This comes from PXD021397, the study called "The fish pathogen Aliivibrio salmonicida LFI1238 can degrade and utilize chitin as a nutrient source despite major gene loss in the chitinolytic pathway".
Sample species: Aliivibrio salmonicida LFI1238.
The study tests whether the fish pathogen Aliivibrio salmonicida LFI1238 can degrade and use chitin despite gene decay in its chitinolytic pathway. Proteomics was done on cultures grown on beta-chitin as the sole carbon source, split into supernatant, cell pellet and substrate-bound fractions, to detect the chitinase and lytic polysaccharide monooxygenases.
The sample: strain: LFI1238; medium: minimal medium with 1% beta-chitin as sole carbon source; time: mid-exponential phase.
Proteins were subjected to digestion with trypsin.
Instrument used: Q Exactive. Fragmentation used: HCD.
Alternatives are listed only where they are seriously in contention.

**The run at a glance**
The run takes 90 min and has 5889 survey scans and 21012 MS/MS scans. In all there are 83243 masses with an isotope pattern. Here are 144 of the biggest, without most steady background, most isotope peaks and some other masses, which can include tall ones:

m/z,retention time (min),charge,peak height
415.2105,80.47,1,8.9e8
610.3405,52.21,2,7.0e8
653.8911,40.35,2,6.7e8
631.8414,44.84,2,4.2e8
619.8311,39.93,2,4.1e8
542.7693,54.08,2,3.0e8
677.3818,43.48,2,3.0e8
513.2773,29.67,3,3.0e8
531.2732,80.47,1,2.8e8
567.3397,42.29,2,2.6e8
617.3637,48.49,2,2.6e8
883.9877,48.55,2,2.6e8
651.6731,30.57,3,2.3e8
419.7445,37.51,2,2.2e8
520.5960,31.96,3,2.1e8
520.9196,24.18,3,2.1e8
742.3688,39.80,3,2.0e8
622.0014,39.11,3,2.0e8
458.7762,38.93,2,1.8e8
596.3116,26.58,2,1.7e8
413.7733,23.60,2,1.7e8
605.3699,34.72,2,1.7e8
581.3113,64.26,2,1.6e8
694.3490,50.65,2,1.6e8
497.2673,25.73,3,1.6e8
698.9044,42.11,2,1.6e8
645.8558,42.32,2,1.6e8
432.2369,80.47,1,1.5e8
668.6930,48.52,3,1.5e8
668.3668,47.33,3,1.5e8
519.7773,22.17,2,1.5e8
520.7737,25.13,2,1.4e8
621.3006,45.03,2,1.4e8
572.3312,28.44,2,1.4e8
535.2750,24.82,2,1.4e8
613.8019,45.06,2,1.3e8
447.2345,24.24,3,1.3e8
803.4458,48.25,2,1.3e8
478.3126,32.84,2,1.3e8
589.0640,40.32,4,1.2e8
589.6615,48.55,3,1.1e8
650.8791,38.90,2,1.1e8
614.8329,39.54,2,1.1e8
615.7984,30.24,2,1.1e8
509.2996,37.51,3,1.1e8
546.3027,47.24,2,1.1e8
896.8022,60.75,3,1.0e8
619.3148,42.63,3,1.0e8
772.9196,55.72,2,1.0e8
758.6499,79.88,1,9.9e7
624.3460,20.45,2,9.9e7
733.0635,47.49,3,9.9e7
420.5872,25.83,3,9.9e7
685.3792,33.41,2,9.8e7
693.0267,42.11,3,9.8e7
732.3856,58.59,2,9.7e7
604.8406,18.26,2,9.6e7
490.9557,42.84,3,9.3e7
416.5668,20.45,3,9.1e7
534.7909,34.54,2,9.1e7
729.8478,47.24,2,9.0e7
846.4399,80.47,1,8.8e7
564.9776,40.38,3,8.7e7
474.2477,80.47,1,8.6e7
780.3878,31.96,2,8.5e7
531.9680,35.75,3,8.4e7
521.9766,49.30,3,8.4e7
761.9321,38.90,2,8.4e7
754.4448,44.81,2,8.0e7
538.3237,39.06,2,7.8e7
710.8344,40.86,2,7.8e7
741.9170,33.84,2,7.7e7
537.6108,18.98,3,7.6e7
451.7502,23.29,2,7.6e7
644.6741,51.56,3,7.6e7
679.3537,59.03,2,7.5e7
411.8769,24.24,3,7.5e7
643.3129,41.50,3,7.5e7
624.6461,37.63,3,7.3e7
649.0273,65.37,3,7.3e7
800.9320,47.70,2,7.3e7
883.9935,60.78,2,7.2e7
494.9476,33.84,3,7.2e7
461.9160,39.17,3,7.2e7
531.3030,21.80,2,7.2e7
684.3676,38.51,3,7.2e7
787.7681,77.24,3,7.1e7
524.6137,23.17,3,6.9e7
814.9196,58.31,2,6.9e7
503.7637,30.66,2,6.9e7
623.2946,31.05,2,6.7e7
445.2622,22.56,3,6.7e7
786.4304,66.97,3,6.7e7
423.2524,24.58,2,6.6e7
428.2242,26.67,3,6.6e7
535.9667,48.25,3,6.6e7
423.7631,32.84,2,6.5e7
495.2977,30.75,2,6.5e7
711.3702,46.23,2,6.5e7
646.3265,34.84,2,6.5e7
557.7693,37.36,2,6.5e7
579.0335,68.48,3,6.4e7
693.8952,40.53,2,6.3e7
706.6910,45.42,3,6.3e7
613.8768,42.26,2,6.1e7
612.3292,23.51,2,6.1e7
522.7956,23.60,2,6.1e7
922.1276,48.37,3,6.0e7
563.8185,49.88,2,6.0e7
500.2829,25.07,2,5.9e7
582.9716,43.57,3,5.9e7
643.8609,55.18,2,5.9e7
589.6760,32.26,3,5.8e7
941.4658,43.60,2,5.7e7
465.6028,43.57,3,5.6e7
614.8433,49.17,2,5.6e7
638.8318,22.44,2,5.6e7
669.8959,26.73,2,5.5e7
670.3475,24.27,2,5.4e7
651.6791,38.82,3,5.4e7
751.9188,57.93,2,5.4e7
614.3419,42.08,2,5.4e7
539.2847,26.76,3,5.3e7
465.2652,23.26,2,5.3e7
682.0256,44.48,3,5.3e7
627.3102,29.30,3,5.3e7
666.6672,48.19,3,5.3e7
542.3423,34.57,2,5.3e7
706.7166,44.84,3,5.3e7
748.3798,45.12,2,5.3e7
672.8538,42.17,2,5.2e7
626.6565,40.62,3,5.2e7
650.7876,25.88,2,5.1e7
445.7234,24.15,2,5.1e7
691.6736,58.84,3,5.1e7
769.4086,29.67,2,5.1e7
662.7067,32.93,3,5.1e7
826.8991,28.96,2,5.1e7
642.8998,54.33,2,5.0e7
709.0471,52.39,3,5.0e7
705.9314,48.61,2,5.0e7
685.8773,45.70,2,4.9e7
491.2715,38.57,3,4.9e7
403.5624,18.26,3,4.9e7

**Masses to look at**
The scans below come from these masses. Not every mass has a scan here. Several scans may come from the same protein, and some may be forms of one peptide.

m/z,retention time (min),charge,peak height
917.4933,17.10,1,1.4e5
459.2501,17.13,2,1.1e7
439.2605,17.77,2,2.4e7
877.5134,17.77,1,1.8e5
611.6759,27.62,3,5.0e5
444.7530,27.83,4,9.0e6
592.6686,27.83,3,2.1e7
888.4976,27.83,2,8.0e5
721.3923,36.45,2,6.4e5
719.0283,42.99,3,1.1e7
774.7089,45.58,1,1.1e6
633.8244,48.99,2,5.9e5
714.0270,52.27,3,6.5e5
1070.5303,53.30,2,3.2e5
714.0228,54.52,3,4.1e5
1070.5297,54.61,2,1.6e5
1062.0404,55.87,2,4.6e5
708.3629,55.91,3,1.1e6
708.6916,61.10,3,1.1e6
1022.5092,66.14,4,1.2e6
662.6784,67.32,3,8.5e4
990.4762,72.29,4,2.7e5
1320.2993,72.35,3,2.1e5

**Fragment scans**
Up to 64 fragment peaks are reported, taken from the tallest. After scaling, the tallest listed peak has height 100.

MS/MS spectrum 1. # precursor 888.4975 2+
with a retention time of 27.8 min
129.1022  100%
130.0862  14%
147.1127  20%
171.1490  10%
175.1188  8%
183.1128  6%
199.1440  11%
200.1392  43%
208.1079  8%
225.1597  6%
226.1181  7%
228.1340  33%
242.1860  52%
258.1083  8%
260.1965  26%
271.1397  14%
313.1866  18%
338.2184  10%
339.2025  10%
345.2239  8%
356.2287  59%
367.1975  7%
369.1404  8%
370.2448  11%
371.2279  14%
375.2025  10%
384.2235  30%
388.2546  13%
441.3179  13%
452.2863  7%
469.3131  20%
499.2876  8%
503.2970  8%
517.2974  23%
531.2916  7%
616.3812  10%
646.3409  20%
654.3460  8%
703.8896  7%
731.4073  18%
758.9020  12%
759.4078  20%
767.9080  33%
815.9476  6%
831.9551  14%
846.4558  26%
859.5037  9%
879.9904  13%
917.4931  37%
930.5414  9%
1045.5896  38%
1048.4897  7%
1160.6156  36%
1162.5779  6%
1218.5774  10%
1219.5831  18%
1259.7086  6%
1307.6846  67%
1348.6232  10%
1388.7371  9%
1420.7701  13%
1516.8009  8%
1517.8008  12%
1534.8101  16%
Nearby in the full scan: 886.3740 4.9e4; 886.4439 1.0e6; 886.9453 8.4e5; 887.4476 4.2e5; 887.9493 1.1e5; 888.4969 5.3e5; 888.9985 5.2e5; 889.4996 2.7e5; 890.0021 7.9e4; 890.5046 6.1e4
Putative IDs:
1. LKNIFDKASIEEQLK (high)
Protein: PTS system, lactose/cellobiose specific IIB subunit (VSAL_II0823, B6ES91)
Peak assignments: y1-H2O+ = 129.1022 | y11+ = 1307.6846 | b3+ = 356.2287 | b2+ = 242.1860 | internal KA = 200.1392 | y9+ = 1045.5896 | y8+ = 917.4931 | y10+ = 1160.6156 | y13++ = 767.9080 | internal NI = 228.1340 | y7+ = 846.4558 | y2+ = 260.1965 | y4+ = 517.2974 | b4+ = 469.3131 | y1+ = 147.1127 | y5+ = 646.3409 | b13++ 13C = 759.4078 | b6+ = 731.4073 | y13+ = 1534.8101 | y3-NH3+ = 371.2279 | y14++ = 831.9551 | y1-NH3+ = 130.0862 | p-NH3++ = 879.9904 | y12+ = 1420.7701 | a4+ = 441.3179 | y3+ = 388.2546 | b13++ = 758.9020 | b13+ 13C = 1517.8008 | y3-H2O+ = 370.2448 | b3-NH3+ = 339.2025 | b5+ = 616.3812 | internal NIF = 375.2025 | b3-H2O+ = 338.2184 | b7+ = 859.5037 | b8+ = 930.5414 | b12+ = 1388.7371 | b13+ = 1516.8009 | internal EQ = 258.1083 | y11++ = 654.3460 | y4-H2O+ = 499.2876 | internal KNIF = 503.2970 | b4-NH3+ = 452.2863 | b11+ = 1259.7086 | b2-NH3+ = 225.1597

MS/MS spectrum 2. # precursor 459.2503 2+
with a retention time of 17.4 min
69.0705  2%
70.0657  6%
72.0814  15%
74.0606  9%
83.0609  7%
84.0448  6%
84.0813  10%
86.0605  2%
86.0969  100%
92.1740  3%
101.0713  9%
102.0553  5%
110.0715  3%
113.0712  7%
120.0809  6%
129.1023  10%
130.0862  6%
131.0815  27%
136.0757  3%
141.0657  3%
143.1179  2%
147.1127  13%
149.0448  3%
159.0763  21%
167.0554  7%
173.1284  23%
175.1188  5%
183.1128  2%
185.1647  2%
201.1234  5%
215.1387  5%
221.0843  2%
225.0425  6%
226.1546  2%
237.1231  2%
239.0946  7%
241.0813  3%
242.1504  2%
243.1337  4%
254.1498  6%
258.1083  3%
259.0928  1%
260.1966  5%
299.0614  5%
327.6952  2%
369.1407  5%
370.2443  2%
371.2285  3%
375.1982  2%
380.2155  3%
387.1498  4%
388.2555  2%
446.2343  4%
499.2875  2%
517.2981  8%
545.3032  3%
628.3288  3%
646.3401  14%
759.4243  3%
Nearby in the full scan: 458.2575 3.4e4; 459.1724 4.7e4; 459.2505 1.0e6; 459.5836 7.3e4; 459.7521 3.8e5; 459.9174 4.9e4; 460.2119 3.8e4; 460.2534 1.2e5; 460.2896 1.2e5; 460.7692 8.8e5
Relative to scan 1, this peptide measures about 858.49 Da lighter. Recurring here: that scan's y1+, y2+, y3+, y4+ and y5+.
Putative IDs:
1. ASIEEQLK (high)
Protein: PTS system, lactose/cellobiose specific IIB subunit (VSAL_II0823, B6ES91)
Peak assignments: imm(L/I) = 86.0969 | a2+ = 131.0815 | internal SI-CO = 173.1284 | b2+ = 159.0763 | y5+ = 646.3401 | y1+ = 147.1127 | y1-H2O+ = 129.1023 | imm(K-NH3) = 84.0813 | imm(Q) = 101.0713 | y4+ = 517.2981 | b3-H2O+ = 254.1498 | imm(E-H2O) = 84.0448 | y1-NH3+ = 130.0862 | y2+ = 260.1966 | internal EEQ-H2O = 369.1407 | internal SI = 201.1234 | imm(E) = 102.0553 | internal IE-CO = 215.1387 | internal EEQ = 387.1498 | internal IE = 243.1337 | y6++ = 380.2155 | internal EQ = 258.1083 | y5-H2O+ = 628.3288 | y6+ = 759.4243 | internal EE-H2O = 241.0813 | b2-H2O+ = 141.0657 | y3-NH3+ = 371.2285 | internal SI-H2O = 183.1128 | y3+ = 388.2555 | y3-H2O+ = 370.2443 | internal QL = 242.1504 | y4-H2O+ = 499.2875 | internal EE = 259.0928

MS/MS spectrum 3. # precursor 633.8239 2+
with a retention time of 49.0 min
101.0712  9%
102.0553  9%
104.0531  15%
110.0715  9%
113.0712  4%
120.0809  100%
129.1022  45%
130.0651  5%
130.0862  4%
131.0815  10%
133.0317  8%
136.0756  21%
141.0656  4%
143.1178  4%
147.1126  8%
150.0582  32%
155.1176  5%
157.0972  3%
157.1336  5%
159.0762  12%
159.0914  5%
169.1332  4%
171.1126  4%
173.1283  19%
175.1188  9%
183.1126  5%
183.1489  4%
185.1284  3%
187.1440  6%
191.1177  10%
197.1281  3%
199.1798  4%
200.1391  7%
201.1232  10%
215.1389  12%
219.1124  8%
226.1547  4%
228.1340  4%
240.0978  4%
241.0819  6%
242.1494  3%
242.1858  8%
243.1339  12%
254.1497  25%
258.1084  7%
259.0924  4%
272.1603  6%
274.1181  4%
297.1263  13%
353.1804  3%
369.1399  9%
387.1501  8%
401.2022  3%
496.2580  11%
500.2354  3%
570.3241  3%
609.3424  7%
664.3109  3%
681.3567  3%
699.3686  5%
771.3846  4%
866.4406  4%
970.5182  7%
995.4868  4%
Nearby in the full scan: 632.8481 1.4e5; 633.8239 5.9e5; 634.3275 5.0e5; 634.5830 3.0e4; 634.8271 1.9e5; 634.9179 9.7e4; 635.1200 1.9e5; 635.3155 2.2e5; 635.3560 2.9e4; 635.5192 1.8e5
Relative to scan 2, the neutral mass is about 349.15 Da heavier. Recurring here: scan 2's b2+. Moved by the same mass: scan 2's y1+ to 496.2580 (y4+ here), y2+ to 609.3424 (y5+ here), y4+ to 866.4406 (y7+ here), y5+ to 995.4868 (y8+ here).
Putative IDs:
1. ASIEEQLKAFM (high)
Protein: PTS system, lactose/cellobiose specific IIB subunit (VSAL_II0823, B6ES91)
Peak assignments: imm(F) = 120.0809 | y1+ = 150.0582 | b3-H2O+ = 254.1497 | internal SI-CO = 173.1283 | imm(M) = 104.0531 | y2+ = 297.1263 | internal IE-CO = 215.1389 | internal IE = 243.1339 | b2+ = 159.0762 | y4+ = 496.2580 | internal SI = 201.1232 | internal AF-CO = 191.1177 | a2+ = 131.0815 | imm(Q) = 101.0712 | imm(E) = 102.0553 | internal EEQ-H2O = 369.1399 | internal LK = 242.1858 | internal EEQ = 387.1501 | internal AF = 219.1124 | y5+ = 609.3424 | b9+ = 970.5182 | internal EQ = 258.1084 | internal KA = 200.1391 | b3+ = 272.1603 | internal EE-H2O = 241.0819 | internal SI-H2O = 183.1126 | y7+ = 866.4406 | internal EQ-H2O = 240.0978 | b2-H2O+ = 141.0656 | internal EE = 259.0924 | b7+ = 771.3846 | y8+ = 995.4868 | internal QL = 242.1494 | b4+ = 401.2022 | internal IEEQ = 500.2354

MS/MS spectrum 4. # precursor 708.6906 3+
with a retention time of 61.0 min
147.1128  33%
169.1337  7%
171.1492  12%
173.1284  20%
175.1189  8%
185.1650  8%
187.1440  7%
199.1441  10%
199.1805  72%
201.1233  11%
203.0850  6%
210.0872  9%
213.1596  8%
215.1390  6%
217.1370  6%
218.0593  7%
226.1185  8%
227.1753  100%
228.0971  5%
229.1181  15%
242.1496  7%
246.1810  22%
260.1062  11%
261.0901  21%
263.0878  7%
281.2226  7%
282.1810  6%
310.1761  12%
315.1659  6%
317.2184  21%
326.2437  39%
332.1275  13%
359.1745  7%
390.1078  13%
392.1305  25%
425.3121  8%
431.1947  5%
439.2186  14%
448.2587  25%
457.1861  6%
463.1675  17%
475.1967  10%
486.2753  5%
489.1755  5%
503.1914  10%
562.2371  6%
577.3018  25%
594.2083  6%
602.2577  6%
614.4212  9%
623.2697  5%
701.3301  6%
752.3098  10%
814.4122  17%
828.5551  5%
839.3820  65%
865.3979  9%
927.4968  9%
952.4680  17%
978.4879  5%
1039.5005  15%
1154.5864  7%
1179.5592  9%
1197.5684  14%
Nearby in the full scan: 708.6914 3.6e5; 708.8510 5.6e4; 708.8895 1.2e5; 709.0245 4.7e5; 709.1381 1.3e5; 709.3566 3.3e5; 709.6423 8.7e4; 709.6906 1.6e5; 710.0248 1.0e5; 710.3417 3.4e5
Putative IDs:
1. ILVVC[+57.0215]GN[+0.9840]GLGTSLMMEMAVK (fairly high)
Protein: PTS system, lactose/cellobiose specific IIB subunit (VSAL_II0823, B6ES91)
Peak assignments: b2+ = 227.1753 | a2+ = 199.1805 | y7+ = 839.3820 | b3+ = 326.2437 | y1+ = 147.1128 | y4+ = 448.2587 | internal MME = 392.1305 | y5+ = 577.3018 | y2+ = 246.1810 | y3+ = 317.2184 | internal ME = 261.0901 | internal SL-CO = 173.1284 | y8+ = 952.4680 | internal MEMA = 463.1675 | b8+ = 814.4122 | y9+ = 1039.5005 | y11+ = 1197.5684 | internal C[+57.0215]GN[+0.9840]G = 390.1078 | internal EMA = 332.1275 | internal VV-CO = 171.1492 | internal VC[+57.0215] = 260.1062 | internal SL = 201.1233 | internal VV = 199.1441 | b9+ = 927.4968 | y11-H2O+ = 1179.5592 | internal LV-CO = 185.1650 | internal LV = 213.1596 | b4+ = 425.3121 | internal VVC[+57.0215] = 359.1745 | internal C[+57.0215]G = 218.0593 | internal MM = 263.0878 | b12-H2O+ = 1154.5864 | internal MA = 203.0850 | internal EMAV = 431.1947

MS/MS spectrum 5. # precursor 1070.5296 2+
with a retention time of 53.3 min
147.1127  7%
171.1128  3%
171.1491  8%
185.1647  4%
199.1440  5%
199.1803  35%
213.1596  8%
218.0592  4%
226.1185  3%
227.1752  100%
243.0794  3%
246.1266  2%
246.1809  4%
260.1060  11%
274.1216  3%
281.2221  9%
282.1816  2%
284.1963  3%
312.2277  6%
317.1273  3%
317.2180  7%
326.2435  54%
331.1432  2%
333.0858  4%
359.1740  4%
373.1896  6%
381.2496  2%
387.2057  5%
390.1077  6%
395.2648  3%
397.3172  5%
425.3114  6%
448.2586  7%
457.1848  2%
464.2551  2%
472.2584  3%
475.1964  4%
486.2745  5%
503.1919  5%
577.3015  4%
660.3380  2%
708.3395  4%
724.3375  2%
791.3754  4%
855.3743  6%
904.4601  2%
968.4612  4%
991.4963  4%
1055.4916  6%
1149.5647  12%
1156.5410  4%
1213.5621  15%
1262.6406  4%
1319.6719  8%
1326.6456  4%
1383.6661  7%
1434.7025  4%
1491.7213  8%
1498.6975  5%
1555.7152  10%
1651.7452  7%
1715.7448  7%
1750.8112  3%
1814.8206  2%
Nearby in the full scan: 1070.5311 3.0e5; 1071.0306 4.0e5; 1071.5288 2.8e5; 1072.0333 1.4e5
Putative IDs:
1. ILVVC[+57.0215]GN[+0.9840]GLGTSLMM[+15.9949]EMAVK (low)
2. ILVVC[+57.0215]GN[+0.9840]GLGTSLM[+15.9949]MEMAVK (low)
Protein: PTS system, lactose/cellobiose specific IIB subunit (VSAL_II0823, B6ES91)
Peak assignments for the leading candidate: b2+ = 227.1752 | b3+ = 326.2435 | a2+ = 199.1803 | y11+ = 1213.5621 | y11-CH4SO+ = 1149.5647 | internal VC[+57.0215] = 260.1060 | y15+ = 1555.7152 | y15-CH4SO+ = 1491.7213 | internal VV-CO = 171.1491 | y13-CH4SO+ = 1319.6719 | internal LV = 213.1596 | y13+ = 1383.6661 | y1+ = 147.1127 | y4+ = 448.2586 | y3+ = 317.2180 | y16-CH4SO+ = 1651.7452 | y16+ = 1715.7448 | y9+ = 1055.4916 | internal LVV = 312.2277 | b4+ = 425.3114 | y7+ = 855.3743 | internal C[+57.0215]GN[+0.9840]G = 390.1077 | internal VV = 199.1440 | a4+ = 397.3172 | y14+ = 1498.6975 | internal VVC[+57.0215] = 359.1740 | y10+ = 1156.5410 | y12-CH4SO+ = 1262.6406 | y9-CH4SO+ = 991.4963 | y7-CH4SO+ = 791.3754 | internal LV-CO = 185.1647 | internal C[+57.0215]G = 218.0592 | y5+ = 577.3015 | y2+ = 246.1809 | y8+ = 968.4612 | y12+ = 1326.6456 | y14-CH4SO+ = 1434.7025 | internal C[+57.0215]GN[+0.9840] = 333.0858 | y17-CH4SO+ = 1750.8112 | internal GL = 171.1128 | internal LVVC[+57.0215] = 472.2584 | internal VC[+57.0215]G = 317.1273 | y6-CH4SO+ = 660.3380 | y17+ = 1814.8206 | y8-CH4SO+ = 904.4601 | y6+ = 724.3375

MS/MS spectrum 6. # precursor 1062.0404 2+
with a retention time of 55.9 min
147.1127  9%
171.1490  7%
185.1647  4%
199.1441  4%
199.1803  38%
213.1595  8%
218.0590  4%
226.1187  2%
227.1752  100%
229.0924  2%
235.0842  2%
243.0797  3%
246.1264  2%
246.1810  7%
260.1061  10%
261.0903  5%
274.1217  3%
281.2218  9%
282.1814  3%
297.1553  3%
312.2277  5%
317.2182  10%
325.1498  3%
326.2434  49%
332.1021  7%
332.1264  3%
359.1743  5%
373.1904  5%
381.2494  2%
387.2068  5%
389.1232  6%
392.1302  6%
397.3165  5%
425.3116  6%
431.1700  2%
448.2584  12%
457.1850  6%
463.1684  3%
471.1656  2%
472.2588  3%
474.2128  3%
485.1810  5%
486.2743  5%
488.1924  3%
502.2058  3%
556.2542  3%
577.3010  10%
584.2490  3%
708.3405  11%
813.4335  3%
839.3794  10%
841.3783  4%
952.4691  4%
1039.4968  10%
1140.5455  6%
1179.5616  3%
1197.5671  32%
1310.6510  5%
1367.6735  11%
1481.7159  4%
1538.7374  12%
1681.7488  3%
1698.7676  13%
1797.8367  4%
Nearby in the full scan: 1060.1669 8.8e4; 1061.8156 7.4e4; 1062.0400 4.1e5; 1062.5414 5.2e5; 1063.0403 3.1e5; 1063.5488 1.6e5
Against scan 4, this peptide measures about 0.98 Da lighter. The peaks in common include scan 4's y2+, y3+, y4+, y5+, y7+, y8+, y9+ and y11+. Shifted by that mass: scan 4's b8+ to 813.4335.
Putative IDs:
1. ILVVC[+57.0215]GNGLGTSLMMEMAVK (high)
Protein: PTS system, lactose/cellobiose specific IIB subunit (VSAL_II0823, B6ES91)
Peak assignments: b2+ = 227.1752 | b3+ = 326.2434 | a2+ = 199.1803 | y11+ = 1197.5671 | y16+ = 1698.7676 | y15+ = 1538.7374 | y4+ = 448.2584 | y13+ = 1367.6735 | y6+ = 708.3405 | y9+ = 1039.4968 | y7+ = 839.3794 | y3+ = 317.2182 | internal VC[+57.0215] = 260.1061 | y5+ = 577.3010 | y1+ = 147.1127 | internal LV = 213.1595 | y2+ = 246.1810 | internal VV-CO = 171.1490 | internal C[+57.0215]GN = 332.1021 | y10+ = 1140.5455 | internal C[+57.0215]GNG = 389.1232 | b4+ = 425.3116 | internal MME = 392.1302 | a4+ = 397.3165 | y12+ = 1310.6510 | internal ME = 261.0903 | internal VVC[+57.0215] = 359.1743 | internal LVV = 312.2277 | y8+ = 952.4691 | y17+ = 1797.8367 | internal LV-CO = 185.1647 | internal VV = 199.1441 | y16-NH3++ = 841.3783 | internal C[+57.0215]G = 218.0590 | y14+ = 1481.7159 | y16-NH3+ = 1681.7488 | internal ME-H2O = 243.0797 | internal MEMA = 463.1684 | y11-H2O+ = 1179.5616 | b8+ = 813.4335 | internal LVVC[+57.0215] = 472.2588 | internal EMA = 332.1264 | internal VC[+57.0215]GN = 431.1700 | internal GNG = 229.0924

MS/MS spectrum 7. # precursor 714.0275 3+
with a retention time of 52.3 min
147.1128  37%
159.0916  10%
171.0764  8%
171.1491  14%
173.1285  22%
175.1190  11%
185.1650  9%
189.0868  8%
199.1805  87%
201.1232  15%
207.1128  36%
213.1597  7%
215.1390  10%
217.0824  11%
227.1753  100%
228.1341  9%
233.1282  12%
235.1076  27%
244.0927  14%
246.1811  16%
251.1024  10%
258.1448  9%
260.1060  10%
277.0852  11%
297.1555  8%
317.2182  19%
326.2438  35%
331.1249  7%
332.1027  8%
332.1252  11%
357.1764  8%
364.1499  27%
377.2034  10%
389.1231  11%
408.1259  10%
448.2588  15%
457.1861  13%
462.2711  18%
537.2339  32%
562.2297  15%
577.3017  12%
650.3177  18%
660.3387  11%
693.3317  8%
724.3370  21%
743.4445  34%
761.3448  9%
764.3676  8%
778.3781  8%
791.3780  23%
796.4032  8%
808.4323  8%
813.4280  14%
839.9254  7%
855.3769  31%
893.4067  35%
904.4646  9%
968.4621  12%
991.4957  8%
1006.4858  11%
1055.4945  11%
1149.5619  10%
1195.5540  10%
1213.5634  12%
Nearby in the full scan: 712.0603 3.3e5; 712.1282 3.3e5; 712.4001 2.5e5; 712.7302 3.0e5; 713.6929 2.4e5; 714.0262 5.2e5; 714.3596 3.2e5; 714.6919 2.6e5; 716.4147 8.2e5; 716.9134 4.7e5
Putative IDs:
1. ILVVC[+57.0215]GNGLGTSLMM[+15.9949]EMAVK isolated at M+1 (high)
Protein: PTS system, lactose/cellobiose specific IIB subunit (VSAL_II0823, B6ES91)
Peak assignments: b2+ = 227.1753 | a2+ = 199.1805 | y1+ = 147.1128 | b3+ = 326.2438 | y7+ = 855.3769 | y7-CH4SO+ = 791.3780 | internal SL-CO = 173.1285 | y6+ = 724.3370 | y3+ = 317.2182 | y2+ = 246.1811 | y4+ = 448.2588 | internal SL = 201.1232 | b8+ = 813.4280 | y5+ = 577.3017 | y8+ = 968.4621 | y11+ = 1213.5634 | internal EMA = 332.1252 | y9+ = 1055.4945 | internal C[+57.0215]GNG = 389.1231 | y6-CH4SO+ = 660.3387 | internal M[+15.9949]E = 277.0852 | internal VC[+57.0215] = 260.1060 | y11-CH4SO+ = 1149.5619 | internal MM[+15.9949]E = 408.1259 | y11-H2O+ = 1195.5540 | internal GLG = 228.1341 | y8-CH4SO+ = 904.4646 | internal LV-CO = 185.1650 | internal C[+57.0215]GN = 332.1027 | y9-CH4SO+ = 991.4957 | internal TS-H2O = 171.0764 | internal TS = 189.0868 | b8-NH3+ = 796.4032 | internal LV = 213.1597

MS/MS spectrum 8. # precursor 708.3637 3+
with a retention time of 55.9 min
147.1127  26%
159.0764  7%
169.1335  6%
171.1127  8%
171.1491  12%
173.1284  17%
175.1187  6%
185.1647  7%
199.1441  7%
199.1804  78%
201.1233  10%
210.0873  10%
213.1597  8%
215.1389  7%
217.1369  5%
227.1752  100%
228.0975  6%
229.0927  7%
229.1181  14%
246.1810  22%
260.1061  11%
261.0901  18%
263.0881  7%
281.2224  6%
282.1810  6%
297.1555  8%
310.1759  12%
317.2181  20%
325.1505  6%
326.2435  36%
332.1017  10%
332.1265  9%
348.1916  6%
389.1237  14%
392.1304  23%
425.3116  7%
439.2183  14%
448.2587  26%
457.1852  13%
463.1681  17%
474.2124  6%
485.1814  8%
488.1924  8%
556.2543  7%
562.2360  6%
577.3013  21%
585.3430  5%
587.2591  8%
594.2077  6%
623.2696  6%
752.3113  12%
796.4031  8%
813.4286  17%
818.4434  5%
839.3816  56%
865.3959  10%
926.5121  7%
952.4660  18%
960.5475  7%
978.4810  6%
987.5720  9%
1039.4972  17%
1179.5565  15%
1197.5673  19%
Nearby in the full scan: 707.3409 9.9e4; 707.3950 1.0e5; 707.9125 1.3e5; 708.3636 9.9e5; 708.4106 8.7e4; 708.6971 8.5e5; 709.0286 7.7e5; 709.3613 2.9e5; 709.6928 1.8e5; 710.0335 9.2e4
The same neutral mass as scan 6, at another charge and at about the same time. Shared peaks include scan 6's y2+, y3+, y4+, y5+, y7+, y8+, y9+ and y11+.
Putative IDs:
1. ILVVC[+57.0215]GNGLGTSLMMEMAVK (high)
Protein: PTS system, lactose/cellobiose specific IIB subunit (VSAL_II0823, B6ES91)
Peak assignments: b2+ = 227.1752 | a2+ = 199.1804 | y7+ = 839.3816 | b3+ = 326.2435 | y4+ = 448.2587 | y1+ = 147.1127 | internal MME = 392.1304 | y2+ = 246.1810 | y5+ = 577.3013 | y3+ = 317.2181 | y11+ = 1197.5673 | internal ME = 261.0901 | y8+ = 952.4660 | y9+ = 1039.4972 | b8+ = 813.4286 | internal MEMA = 463.1681 | internal SL-CO = 173.1284 | y11-H2O+ = 1179.5565 | internal C[+57.0215]GNG = 389.1237 | internal VV-CO = 171.1491 | internal VC[+57.0215] = 260.1061 | internal C[+57.0215]GN = 332.1017 | internal SL = 201.1233 | internal EMA = 332.1265 | internal LV = 213.1597 | b8-NH3+ = 796.4031 | internal GL = 171.1127 | internal LV-CO = 185.1647 | b4+ = 425.3116 | internal MM = 263.0881 | internal VV = 199.1441 | internal GT = 159.0764 | internal GNG = 229.0927 | b9+ = 926.5121 | b5+ = 585.3430

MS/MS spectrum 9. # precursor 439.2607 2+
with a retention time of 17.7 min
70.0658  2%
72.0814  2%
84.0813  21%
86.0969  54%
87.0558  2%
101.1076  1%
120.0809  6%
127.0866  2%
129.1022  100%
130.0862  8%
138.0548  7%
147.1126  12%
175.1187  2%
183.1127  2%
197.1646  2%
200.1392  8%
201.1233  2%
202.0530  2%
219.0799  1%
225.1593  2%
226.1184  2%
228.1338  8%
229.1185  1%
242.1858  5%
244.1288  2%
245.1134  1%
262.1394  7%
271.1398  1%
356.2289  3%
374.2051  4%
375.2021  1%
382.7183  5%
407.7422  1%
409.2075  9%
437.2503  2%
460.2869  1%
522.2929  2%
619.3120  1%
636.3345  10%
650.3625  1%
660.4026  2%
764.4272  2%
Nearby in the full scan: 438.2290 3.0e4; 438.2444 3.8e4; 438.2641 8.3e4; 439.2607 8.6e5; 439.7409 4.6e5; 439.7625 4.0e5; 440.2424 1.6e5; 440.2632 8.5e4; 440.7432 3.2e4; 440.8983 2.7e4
Compared with scan 1, this peptide measures about 898.47 Da lighter. The peaks in common include that scan's b2+, b3+ and y1+. Moved by the same mass, divided by the ion's charge: scan 1's y10+ to 262.1394 (y2+ here), y11+ to 409.2075 (y3+ here), y12+ to 522.2929 (y4+ here), y13+ to 636.3345 (y5+ here), y14++ to 382.7183 (y6++ here).
Putative IDs:
1. LKNIFDK (high)
Protein: PTS system, lactose/cellobiose specific IIB subunit (VSAL_II0823, B6ES91)
Peak assignments: y1-H2O+ = 129.1022 | imm(L/I) = 86.0969 | imm(K-NH3) = 84.0813 | y1+ = 147.1126 | y5+ = 636.3345 | y3+ = 409.2075 | internal NI-CO = 200.1392 | y1-NH3+ = 130.0862 | internal NI = 228.1338 | y2+ = 262.1394 | imm(F) = 120.0809 | y6++ = 382.7183 | b2+ = 242.1858 | y6-NH3++ = 374.2051 | b3+ = 356.2289 | y4+ = 522.2929 | b2-NH3+ = 225.1593 | y6+ = 764.4272 | y2-H2O+ = 244.1288 | imm(N) = 87.0558 | imm(K) = 101.1076 | internal NIF = 375.2021 | y5-NH3+ = 619.3120 | y2-NH3+ = 245.1134

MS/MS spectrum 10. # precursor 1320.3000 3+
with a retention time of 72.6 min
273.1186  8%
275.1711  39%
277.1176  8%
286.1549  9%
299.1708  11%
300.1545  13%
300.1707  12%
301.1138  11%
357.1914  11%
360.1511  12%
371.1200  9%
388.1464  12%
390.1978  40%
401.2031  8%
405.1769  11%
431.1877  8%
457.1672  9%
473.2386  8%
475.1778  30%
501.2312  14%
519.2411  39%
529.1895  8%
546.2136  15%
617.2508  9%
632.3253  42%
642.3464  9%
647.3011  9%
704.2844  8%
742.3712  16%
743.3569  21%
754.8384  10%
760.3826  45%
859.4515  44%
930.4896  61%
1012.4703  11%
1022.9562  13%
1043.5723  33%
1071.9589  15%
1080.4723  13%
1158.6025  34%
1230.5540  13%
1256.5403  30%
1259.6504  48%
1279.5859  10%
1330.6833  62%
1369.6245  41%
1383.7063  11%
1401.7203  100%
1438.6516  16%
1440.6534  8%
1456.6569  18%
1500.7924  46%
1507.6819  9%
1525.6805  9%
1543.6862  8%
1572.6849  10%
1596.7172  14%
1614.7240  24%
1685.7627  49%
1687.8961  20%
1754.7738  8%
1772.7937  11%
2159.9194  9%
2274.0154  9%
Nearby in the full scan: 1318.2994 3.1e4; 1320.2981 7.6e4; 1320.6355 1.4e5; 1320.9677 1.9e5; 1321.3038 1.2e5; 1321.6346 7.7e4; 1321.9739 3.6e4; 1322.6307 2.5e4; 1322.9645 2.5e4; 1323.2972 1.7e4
Putative IDs:
1. IGFEAEIDHEDLSSAASSNADIWVAATDIAVQLEDAGK (high)
Protein: PTS system, lactose/cellobiose specific IIB subunit (VSAL_II0823, B6ES91)
Peak assignments: y14+ = 1401.7203 | y13+ = 1330.6833 | y9+ = 930.4896 | b16+ = 1685.7627 | y12+ = 1259.6504 | y15+ = 1500.7924 | b7+ = 760.3826 | y8+ = 859.4515 | y6+ = 632.3253 | b12+ = 1369.6245 | y4+ = 390.1978 | y3+ = 275.1711 | y5+ = 519.2411 | y11+ = 1158.6025 | y10+ = 1043.5723 | b11+ = 1256.5403 | b15+ = 1614.7240 | y7-NH3+ = 743.3569 | b13+ = 1456.6569 | b13-H2O+ = 1438.6516 | b7-H2O+ = 742.3712 | b21-NH3++ = 1071.9589 | y5-H2O+ = 501.2312 | b15-H2O+ = 1596.7172 | internal ADI = 300.1545 | b21++ = 1080.4723 | b20++ = 1022.9562 | internal ASSN = 360.1511 | internal SNAD = 388.1464 | b3-H2O+ = 300.1707 | internal NAD = 301.1138 | internal WVA = 357.1914 | internal GFEA = 405.1769 | internal AVQ = 299.1708 | y14-H2O+ = 1383.7063 | b17+ = 1772.7937 | b9+ = 1012.4703 | b24++ = 1279.5859 | internal WV = 286.1549 | b14-H2O+ = 1525.6805 | b21+ = 2159.9194 | b6+ = 647.3011 | internal ATDI = 401.2031 | b17-H2O+ = 1754.7738 | b14+ = 1543.6862 | internal SNA = 273.1186 | internal FE = 277.1176

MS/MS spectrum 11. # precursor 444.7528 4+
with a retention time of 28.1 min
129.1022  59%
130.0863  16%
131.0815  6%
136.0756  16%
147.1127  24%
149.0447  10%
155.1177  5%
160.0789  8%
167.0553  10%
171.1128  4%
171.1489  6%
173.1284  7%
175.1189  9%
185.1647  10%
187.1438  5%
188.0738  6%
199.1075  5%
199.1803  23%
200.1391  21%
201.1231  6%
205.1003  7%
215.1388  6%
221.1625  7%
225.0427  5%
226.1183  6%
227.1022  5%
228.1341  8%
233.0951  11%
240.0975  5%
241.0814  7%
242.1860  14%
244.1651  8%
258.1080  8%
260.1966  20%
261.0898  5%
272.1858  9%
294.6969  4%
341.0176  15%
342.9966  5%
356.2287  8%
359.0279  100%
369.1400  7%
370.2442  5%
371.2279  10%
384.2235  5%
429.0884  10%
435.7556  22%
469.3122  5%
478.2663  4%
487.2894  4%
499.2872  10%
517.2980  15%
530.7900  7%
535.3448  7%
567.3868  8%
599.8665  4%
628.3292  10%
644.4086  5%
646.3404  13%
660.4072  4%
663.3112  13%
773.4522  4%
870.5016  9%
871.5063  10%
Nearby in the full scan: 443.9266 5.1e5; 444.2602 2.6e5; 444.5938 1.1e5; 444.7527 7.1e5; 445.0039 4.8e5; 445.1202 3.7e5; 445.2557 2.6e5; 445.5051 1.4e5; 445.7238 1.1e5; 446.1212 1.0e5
Same neutral mass as scan 1, in a different charge state and at about the same time. The peaks in common include that scan's b2+, b3+, b4+, y1+, y2+, y4+ and y5+.
Putative IDs:
1. LKNIFDKASIEEQLK (high)
Protein: PTS system, lactose/cellobiose specific IIB subunit (VSAL_II0823, B6ES91)
Peak assignments: y1-H2O+ = 129.1022 | y1+ = 147.1127 | y2+ = 260.1966 | y1-NH3+ = 130.0863 | y4+ = 517.2980 | b2+ = 242.1860 | y5+ = 646.3404 | y4-H2O+ = 499.2872 | y3-NH3+ = 371.2279 | y5-H2O+ = 628.3292 | b3+ = 356.2287 | y3-H2O+ = 370.2442 | b4+ = 469.3122

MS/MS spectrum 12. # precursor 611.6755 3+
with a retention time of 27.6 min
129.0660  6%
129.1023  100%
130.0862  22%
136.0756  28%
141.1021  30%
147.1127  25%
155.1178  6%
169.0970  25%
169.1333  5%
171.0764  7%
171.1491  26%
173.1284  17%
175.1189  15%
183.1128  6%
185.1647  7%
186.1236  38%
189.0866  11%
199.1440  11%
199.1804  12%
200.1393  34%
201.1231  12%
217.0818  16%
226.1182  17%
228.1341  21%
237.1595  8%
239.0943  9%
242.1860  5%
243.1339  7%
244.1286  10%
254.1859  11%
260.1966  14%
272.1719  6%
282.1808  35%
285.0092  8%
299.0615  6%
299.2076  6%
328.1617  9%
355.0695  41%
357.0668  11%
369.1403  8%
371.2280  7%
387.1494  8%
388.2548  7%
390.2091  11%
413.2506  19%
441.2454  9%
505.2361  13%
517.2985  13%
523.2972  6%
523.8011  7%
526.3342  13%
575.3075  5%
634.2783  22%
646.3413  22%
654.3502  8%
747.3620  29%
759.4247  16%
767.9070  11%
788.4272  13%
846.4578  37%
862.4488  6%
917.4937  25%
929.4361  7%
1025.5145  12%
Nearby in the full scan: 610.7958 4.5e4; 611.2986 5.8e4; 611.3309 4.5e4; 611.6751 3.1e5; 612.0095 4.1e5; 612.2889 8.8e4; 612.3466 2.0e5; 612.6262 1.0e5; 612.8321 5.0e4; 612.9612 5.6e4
Compared with scan 11, this peptide measures about 57.02 Da heavier. Recurring here: scan 11's y1+, y2+, y4+ and y5+. Moved by the same mass: that scan's b2+ to 299.2076, b3+ to 413.2506, b4+ to 526.3342.
Putative IDs:
1. [+57.0215]-LKNIFDKASIEEQLK (low)
2. LK[+57.0215]NIFDKASIEEQLK (very low)
Protein: PTS system, lactose/cellobiose specific IIB subunit (VSAL_II0823, B6ES91), if the peptide is right
Peak assignments for the leading candidate: y1-H2O+ = 129.1023 | y7+ = 846.4578 | b2-NH3+ = 282.1808 | b2-H2O++ = 141.1021 | y8+ = 917.4937 | y1+ = 147.1127 | y5+ = 646.3413 | y1-NH3+ = 130.0862 | b3+ = 413.2506 | y6+ = 759.4247 | y2+ = 260.1966 | y4+ = 517.2985 | b6+ = 788.4272 | b4+ = 526.3342 | y13++ = 767.9070 | y11++ = 654.3502 | internal EEQ = 387.1494 | internal EEQ-H2O = 369.1403 | y3+ = 388.2548 | y9++ 13C = 523.8011 | y3-NH3+ = 371.2280 | y9++ = 523.2972 | b2+ = 299.2076 | y2-H2O+ = 242.1860

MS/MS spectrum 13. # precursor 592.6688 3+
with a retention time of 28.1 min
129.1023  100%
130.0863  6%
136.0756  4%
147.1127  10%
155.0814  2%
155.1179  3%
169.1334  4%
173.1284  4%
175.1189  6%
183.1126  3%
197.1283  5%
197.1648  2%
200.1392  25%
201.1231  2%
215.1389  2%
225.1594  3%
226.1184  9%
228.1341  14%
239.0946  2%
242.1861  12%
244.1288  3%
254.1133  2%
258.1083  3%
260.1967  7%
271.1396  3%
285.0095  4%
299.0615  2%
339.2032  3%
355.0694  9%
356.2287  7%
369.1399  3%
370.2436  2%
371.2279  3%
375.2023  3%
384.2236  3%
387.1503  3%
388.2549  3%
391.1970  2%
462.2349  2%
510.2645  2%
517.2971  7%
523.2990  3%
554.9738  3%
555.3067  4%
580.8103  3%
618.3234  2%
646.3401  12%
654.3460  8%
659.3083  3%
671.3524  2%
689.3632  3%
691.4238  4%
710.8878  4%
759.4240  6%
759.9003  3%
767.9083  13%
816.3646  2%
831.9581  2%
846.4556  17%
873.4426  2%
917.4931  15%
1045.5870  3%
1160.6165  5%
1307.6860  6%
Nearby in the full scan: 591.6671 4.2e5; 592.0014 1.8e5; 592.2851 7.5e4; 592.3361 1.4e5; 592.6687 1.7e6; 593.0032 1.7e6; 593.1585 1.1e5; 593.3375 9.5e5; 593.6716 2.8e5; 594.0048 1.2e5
The same neutral mass as scan 11, in a different charge state and at about the same time. Recurring here: that scan's b2+, b3+, y1+, y2+, y4+ and y5+.
Putative IDs:
1. LKNIFDKASIEEQLK (high)
Protein: PTS system, lactose/cellobiose specific IIB subunit (VSAL_II0823, B6ES91)
Peak assignments: y1-H2O+ = 129.1023 | y7+ = 846.4556 | y8+ = 917.4931 | y13++ = 767.9083 | y5+ = 646.3401 | b2+ = 242.1861 | y1+ = 147.1127 | y11++ = 654.3460 | b3+ = 356.2287 | y2+ = 260.1967 | y4+ = 517.2971 | y6+ = 759.4240 | y1-NH3+ = 130.0863 | y11+ = 1307.6860 | y10+ = 1160.6165 | y14+++ 13C = 555.3067 | y12++ = 710.8878 | y9++ = 523.2990 | b2-NH3+ = 225.1594 | y9+ = 1045.5870 | y3-NH3+ = 371.2279 | internal NIF = 375.2023 | y3+ = 388.2549 | b3-NH3+ = 339.2032 | y14+++ = 554.9738 | internal EEQ = 387.1503 | y10++ = 580.8103 | internal EEQ-H2O = 369.1399 | internal FDKA = 462.2349 | internal FDK = 391.1970 | y14++ = 831.9581 | y3-H2O+ = 370.2436

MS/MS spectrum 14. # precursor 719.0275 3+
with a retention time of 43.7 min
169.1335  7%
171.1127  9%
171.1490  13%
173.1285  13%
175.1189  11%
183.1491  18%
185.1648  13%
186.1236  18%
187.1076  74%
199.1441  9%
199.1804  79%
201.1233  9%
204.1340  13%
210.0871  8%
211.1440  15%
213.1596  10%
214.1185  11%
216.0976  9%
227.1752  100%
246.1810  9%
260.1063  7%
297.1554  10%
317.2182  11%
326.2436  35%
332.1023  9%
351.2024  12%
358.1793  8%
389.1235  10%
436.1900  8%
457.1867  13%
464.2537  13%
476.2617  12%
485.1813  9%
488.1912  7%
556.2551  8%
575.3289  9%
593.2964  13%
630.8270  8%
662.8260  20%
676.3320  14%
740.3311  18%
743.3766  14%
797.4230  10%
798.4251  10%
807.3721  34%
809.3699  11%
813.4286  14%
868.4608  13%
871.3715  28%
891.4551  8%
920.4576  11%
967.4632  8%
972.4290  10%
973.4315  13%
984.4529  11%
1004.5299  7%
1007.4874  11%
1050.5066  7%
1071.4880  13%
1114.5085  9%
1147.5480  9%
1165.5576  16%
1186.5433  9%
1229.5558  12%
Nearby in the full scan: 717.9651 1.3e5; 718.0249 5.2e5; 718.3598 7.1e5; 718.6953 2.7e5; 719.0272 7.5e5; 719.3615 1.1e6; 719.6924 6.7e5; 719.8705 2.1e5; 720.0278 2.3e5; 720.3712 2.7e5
Against scan 8, this peptide measures about 31.99 Da heavier. Shared peaks include that scan's b2+, b3+, b8+, y2+ and y3+. Moved by the same mass: scan 8's y7+ to 871.3715, y8+ to 984.4529, y9+ to 1071.4880, y11+ to 1229.5558.
Putative IDs:
1. ILVVC[+57.0215]GNGLGTSLMM[+15.9949]EM[+15.9949]AVK (high)
Protein: PTS system, lactose/cellobiose specific IIB subunit (VSAL_II0823, B6ES91)
Peak assignments: b2+ = 227.1752 | a2+ = 199.1804 | b3+ = 326.2436 | y7-CH4SO+ = 807.3721 | y7+ = 871.3715 | y6+ = 740.3311 | y11-CH4SO+ = 1165.5576 | b8+ = 813.4286 | y6-CH4SO+ = 676.3320 | y5+ = 593.2964 | y9+ = 1071.4880 | y4+ = 464.2537 | y11+ = 1229.5558 | y8-CH4SO+ = 920.4576 | y8+ = 984.4529 | y3+ = 317.2182 | y9-CH4SO+ = 1007.4874 | y5++ = 297.1554 | internal C[+57.0215]GNG = 389.1235 | internal C[+57.0215]GN = 332.1023 | y2+ = 246.1810 | y7++ = 436.1900
Further peaks fit a co-eluting peptide: KVDTDYSYVNVAAMYTLAK (3+), giving y7+ = 797.4230 | b7+ = 809.3699 | y8+ = 868.4608 | b8+ = 972.4290

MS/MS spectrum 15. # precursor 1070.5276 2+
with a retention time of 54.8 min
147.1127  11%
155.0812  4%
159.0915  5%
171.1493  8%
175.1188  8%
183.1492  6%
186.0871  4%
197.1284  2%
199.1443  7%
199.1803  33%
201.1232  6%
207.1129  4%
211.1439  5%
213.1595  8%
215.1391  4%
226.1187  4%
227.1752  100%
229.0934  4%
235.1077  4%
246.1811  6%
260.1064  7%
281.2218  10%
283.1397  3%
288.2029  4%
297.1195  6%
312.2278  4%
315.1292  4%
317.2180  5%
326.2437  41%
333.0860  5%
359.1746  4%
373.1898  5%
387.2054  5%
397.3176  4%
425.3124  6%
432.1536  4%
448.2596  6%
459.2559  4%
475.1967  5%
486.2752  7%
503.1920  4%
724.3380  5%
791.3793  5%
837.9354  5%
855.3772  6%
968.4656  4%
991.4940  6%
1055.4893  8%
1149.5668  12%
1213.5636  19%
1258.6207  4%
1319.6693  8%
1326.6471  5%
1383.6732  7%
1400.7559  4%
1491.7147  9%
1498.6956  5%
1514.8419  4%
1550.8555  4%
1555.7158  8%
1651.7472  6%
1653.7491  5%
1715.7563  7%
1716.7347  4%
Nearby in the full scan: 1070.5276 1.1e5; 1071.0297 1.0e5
Relative to scan 14, the neutral mass is about 15.02 Da lighter. Recurring here: scan 14's b2+, b3+, y2+ and y3+.
Putative IDs:
1. ILVVC[+57.0215]GN[+0.9840]GLGTSLMM[+15.9949]EMAVK (fairly high)
Protein: PTS system, lactose/cellobiose specific IIB subunit (VSAL_II0823, B6ES91)
Peak assignments: b2+ = 227.1752 | b3+ = 326.2437 | a2+ = 199.1803 | y11+ = 1213.5636 | y11-CH4SO+ = 1149.5668 | y1+ = 147.1127 | y15-CH4SO+ = 1491.7147 | y15+ = 1555.7158 | y9+ = 1055.4893 | y13-CH4SO+ = 1319.6693 | internal LV = 213.1595 | internal VV-CO = 171.1493 | internal VC[+57.0215] = 260.1064 | y13+ = 1383.6732 | y16+ = 1715.7563 | internal VV = 199.1443 | internal SL = 201.1232 | y2+ = 246.1811 | y16-CH4SO+ = 1651.7472 | y7+ = 855.3772 | y4+ = 448.2596 | y9-CH4SO+ = 991.4940 | b4+ = 425.3124 | y6+ = 724.3380 | y3+ = 317.2180 | internal C[+57.0215]GN[+0.9840] = 333.0860 | y12+ = 1326.6471 | y14+ = 1498.6956 | y7-CH4SO+ = 791.3793 | a4+ = 397.3176 | internal VC[+57.0215]GN[+0.9840] = 432.1536 | internal LVV = 312.2278 | internal VVC[+57.0215] = 359.1746 | y8+ = 968.4656

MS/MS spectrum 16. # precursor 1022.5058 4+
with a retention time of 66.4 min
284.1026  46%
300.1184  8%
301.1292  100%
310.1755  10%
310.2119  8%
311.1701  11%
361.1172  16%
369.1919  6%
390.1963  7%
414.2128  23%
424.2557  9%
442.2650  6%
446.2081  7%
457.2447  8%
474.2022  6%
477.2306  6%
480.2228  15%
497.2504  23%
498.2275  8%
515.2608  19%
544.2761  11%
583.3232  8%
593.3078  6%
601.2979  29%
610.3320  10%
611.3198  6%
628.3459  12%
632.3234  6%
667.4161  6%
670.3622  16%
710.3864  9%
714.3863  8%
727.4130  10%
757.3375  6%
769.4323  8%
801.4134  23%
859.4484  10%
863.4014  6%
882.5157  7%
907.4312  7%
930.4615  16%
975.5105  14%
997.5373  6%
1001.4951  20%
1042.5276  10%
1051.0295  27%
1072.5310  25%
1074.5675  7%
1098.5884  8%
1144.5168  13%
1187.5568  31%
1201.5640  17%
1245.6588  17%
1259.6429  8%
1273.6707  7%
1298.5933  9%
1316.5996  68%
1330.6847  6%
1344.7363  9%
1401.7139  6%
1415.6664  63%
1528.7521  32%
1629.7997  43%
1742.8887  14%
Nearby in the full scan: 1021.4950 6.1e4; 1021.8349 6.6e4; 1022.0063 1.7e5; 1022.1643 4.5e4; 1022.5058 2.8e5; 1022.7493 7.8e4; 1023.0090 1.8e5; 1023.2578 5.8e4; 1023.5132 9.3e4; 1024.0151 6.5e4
Compared with scan 10, this peptide measures about 128.12 Da heavier. Shared peaks include scan 10's y4+, y6+, y8+, y12+, y13+ and y14+. Moved by the same mass, divided by the ion's charge: scan 10's b21++ to 1144.5168 (b22++ here).
Putative IDs:
1. KIGFEAEIDHEDLSSAASSNADIWVAATDIAVQLEDAGK (low)
Protein: PTS system, lactose/cellobiose specific IIB subunit (VSAL_II0823, B6ES91), if the peptide is right
Peak assignments: b22++ = 1144.5168 | b6-H2O+ = 628.3459 | y8+ = 859.4484 | y12+ = 1259.6429 | y4+ = 390.1963 | b17++ = 907.4312 | y6+ = 632.3234 | y14+ = 1401.7139 | y13+ = 1330.6847 | b16-NH3++ = 863.4014

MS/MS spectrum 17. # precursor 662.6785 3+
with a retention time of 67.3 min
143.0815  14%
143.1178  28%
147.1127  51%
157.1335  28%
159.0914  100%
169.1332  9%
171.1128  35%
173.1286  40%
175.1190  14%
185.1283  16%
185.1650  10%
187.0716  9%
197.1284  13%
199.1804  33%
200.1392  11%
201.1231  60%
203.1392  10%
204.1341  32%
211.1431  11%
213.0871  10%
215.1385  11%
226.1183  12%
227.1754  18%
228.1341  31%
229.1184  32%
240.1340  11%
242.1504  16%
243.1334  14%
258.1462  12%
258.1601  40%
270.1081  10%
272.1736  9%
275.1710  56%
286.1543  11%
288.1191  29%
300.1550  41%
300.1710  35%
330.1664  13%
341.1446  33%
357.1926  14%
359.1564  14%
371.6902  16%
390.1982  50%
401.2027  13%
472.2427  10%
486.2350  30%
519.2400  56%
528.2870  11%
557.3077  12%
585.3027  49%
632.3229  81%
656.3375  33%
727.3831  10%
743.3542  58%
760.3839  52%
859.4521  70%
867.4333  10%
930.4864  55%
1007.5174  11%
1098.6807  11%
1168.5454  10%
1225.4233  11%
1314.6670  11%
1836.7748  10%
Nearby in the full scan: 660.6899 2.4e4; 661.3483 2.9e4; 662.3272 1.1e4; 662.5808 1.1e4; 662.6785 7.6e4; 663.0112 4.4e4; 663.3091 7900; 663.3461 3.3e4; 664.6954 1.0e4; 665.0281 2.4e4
Relative to scan 10, this peptide measures about 1972.86 Da lighter. The peaks in common include scan 10's y3+, y4+, y5+, y6+, y8+ and y9+.
Putative IDs:
1. ADIWVAATDIAVQLEDAGK (high)
Protein: PTS system, lactose/cellobiose specific IIB subunit (VSAL_II0823, B6ES91)
Peak assignments: imm(W) = 159.0914 | y6+ = 632.3229 | y8+ = 859.4521 | internal DI-CO = 201.1231 | y7-NH3+ = 743.3542 | y5+ = 519.2400 | y3+ = 275.1710 | y9+ = 930.4864 | y7+ = 760.3839 | y1+ = 147.1127 | y4+ = 390.1982 | b5+ = 585.3027 | b3+ = 300.1550 | internal WV-CO = 258.1601 | internal IW = 300.1710 | internal VA = 171.1128 | b6+ = 656.3375 | internal DI = 229.1184 | y2+ = 204.1341 | internal VQ = 228.1341 | b4+ = 486.2350 | internal ATD = 288.1191 | internal VA-CO = 143.1178 | internal IA-CO = 157.1335 | internal IA = 185.1283 | y7-H2O++ = 371.6902 | internal QL = 242.1504 | internal AATD = 359.1564 | internal AA = 143.0815 | internal WVA = 357.1926 | internal LE = 243.1334 | internal TDI = 330.1664 | internal ATDI = 401.2027 | a5+ = 557.3077 | y3-NH3+ = 258.1462 | internal LE-CO = 215.1385 | internal VQ-CO = 200.1392 | internal WV = 286.1543 | internal ATD-H2O = 270.1081 | b7+ = 727.3831 | b2+ = 187.0716 | internal IW-CO = 272.1736

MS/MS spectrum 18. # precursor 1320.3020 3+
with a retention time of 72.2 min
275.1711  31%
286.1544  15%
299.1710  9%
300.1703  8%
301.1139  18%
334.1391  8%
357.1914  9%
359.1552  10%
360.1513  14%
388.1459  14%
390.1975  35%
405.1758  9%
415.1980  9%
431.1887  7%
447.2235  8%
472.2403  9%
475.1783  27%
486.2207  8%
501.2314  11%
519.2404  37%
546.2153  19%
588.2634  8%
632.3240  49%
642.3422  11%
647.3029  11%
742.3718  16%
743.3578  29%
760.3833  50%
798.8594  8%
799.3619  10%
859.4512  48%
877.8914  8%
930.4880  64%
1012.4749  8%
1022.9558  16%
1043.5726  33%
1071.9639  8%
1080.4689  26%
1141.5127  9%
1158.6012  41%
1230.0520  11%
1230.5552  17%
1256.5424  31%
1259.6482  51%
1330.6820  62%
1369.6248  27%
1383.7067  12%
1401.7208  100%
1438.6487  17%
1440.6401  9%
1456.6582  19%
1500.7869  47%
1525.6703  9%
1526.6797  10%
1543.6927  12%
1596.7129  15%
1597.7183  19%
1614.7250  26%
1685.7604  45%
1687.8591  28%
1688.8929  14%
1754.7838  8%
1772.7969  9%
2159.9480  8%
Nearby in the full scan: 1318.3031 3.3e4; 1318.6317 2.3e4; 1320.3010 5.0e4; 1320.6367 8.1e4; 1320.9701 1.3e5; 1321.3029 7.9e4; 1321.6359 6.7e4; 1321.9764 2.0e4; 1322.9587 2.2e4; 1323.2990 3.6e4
The same precursor as scan 10 and at about the same time. Recurring here: that scan's y8+, y9+, y10+, y11+, y12+, y13+, y14+ and y15+.
Putative IDs:
1. IGFEAEIDHEDLSSAASSNADIWVAATDIAVQLEDAGK (high)
Protein: PTS system, lactose/cellobiose specific IIB subunit (VSAL_II0823, B6ES91)
Peak assignments: y14+ = 1401.7208 | y9+ = 930.4880 | y13+ = 1330.6820 | y12+ = 1259.6482 | b7+ = 760.3833 | y6+ = 632.3240 | y8+ = 859.4512 | y15+ = 1500.7869 | b16+ = 1685.7604 | y11+ = 1158.6012 | y5+ = 519.2404 | y4+ = 390.1975 | y10+ = 1043.5726 | y3+ = 275.1711 | b11+ = 1256.5424 | y7-NH3+ = 743.3578 | b12+ = 1369.6248 | b15+ = 1614.7250 | b21++ = 1080.4689 | b15-H2O+ 13C = 1597.7183 | b13+ = 1456.6582 | internal NAD = 301.1139 | b23++ 13C = 1230.5552 | b13-H2O+ = 1438.6487 | b20++ = 1022.9558 | b7-H2O+ = 742.3718 | b15-H2O+ = 1596.7129 | internal WV = 286.1544 | internal ASSN = 360.1513 | internal SNAD = 388.1459 | y14-H2O+ = 1383.7067 | b14+ = 1543.6927 | y5-H2O+ = 501.2314 | b6+ = 647.3029 | b23++ = 1230.0520 | b15-H2O++ 13C = 799.3619 | b14-H2O+ 13C = 1526.6797 | internal AATD = 359.1552 | internal WVA = 357.1914 | internal DIW = 415.1980 | b17+ = 1772.7969 | internal AVQ = 299.1710 | internal GFEA = 405.1758 | b10+ = 1141.5127 | b14-H2O+ = 1525.6703 | internal GFE = 334.1391 | b21-NH3++ = 1071.9639 | b17-H2O+ = 1754.7838 | internal QLED = 486.2207 | b17-H2O++ = 877.8914 | b3-H2O+ = 300.1703 | b9+ = 1012.4749 | b15-H2O++ = 798.8594 | b21+ = 2159.9480 | b4+ = 447.2235

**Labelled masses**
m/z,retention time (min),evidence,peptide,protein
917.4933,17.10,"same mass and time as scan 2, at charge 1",ASIEEQLK,"PTS system, lactose/cellobiose specific IIB subunit (B6ES91)"
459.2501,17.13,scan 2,ASIEEQLK,"PTS system, lactose/cellobiose specific IIB subunit (B6ES91)"
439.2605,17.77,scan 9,LKNIFDK,"PTS system, lactose/cellobiose specific IIB subunit (B6ES91)"
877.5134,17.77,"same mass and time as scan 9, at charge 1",LKNIFDK,"PTS system, lactose/cellobiose specific IIB subunit (B6ES91)"
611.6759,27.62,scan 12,[+57.0215]-LKNIFDKASIEEQLK (uncertain),"PTS system, lactose/cellobiose specific IIB subunit (B6ES91), if the peptide is right"
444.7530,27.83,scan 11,LKNIFDKASIEEQLK,"PTS system, lactose/cellobiose specific IIB subunit (B6ES91)"
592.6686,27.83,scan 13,LKNIFDKASIEEQLK,"PTS system, lactose/cellobiose specific IIB subunit (B6ES91)"
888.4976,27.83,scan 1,LKNIFDKASIEEQLK,"PTS system, lactose/cellobiose specific IIB subunit (B6ES91)"
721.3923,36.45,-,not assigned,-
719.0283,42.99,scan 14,ILVVC[+57.0215]GNGLGTSLMM[+15.9949]EM[+15.9949]AVK,"PTS system, lactose/cellobiose specific IIB subunit (B6ES91)"
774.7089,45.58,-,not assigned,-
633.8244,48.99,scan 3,ASIEEQLKAFM,"PTS system, lactose/cellobiose specific IIB subunit (B6ES91)"
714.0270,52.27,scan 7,ILVVC[+57.0215]GNGLGTSLMM[+15.9949]EMAVK isolated at M+1,"PTS system, lactose/cellobiose specific IIB subunit (B6ES91)"
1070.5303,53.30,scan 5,ILVVC[+57.0215]GN[+0.9840]GLGTSLMM[+15.9949]EMAVK (site uncertain),"PTS system, lactose/cellobiose specific IIB subunit (B6ES91)"
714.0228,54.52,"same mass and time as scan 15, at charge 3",ILVVC[+57.0215]GN[+0.9840]GLGTSLMM[+15.9949]EMAVK,"PTS system, lactose/cellobiose specific IIB subunit (B6ES91)"
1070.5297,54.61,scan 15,ILVVC[+57.0215]GN[+0.9840]GLGTSLMM[+15.9949]EMAVK,"PTS system, lactose/cellobiose specific IIB subunit (B6ES91)"
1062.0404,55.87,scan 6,ILVVC[+57.0215]GNGLGTSLMMEMAVK,"PTS system, lactose/cellobiose specific IIB subunit (B6ES91)"
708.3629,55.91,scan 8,ILVVC[+57.0215]GNGLGTSLMMEMAVK,"PTS system, lactose/cellobiose specific IIB subunit (B6ES91)"
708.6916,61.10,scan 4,ILVVC[+57.0215]GN[+0.9840]GLGTSLMMEMAVK,"PTS system, lactose/cellobiose specific IIB subunit (B6ES91)"
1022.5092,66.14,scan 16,KIGFEAEIDHEDLSSAASSNADIWVAATDIAVQLEDAGK (uncertain),"PTS system, lactose/cellobiose specific IIB subunit (B6ES91), if the peptide is right"
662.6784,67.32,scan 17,ADIWVAATDIAVQLEDAGK,"PTS system, lactose/cellobiose specific IIB subunit (B6ES91)"
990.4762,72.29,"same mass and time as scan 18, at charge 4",IGFEAEIDHEDLSSAASSNADIWVAATDIAVQLEDAGK,"PTS system, lactose/cellobiose specific IIB subunit (B6ES91)"
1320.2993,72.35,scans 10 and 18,IGFEAEIDHEDLSSAASSNADIWVAATDIAVQLEDAGK,"PTS system, lactose/cellobiose specific IIB subunit (B6ES91)"

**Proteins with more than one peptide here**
- Scans 1, 2, 3, 4, 5, 6, 7, 8, 9, 10, 11, 13, 14, 15, 17 and 18: 7 peptides of PTS system, lactose/cellobiose specific IIB subunit (VSAL_II0823, B6ES91). These scans cover residues 4-23, 29-66 and 72-89 of its 89 residues. Scans 12 and 16 may belong here too.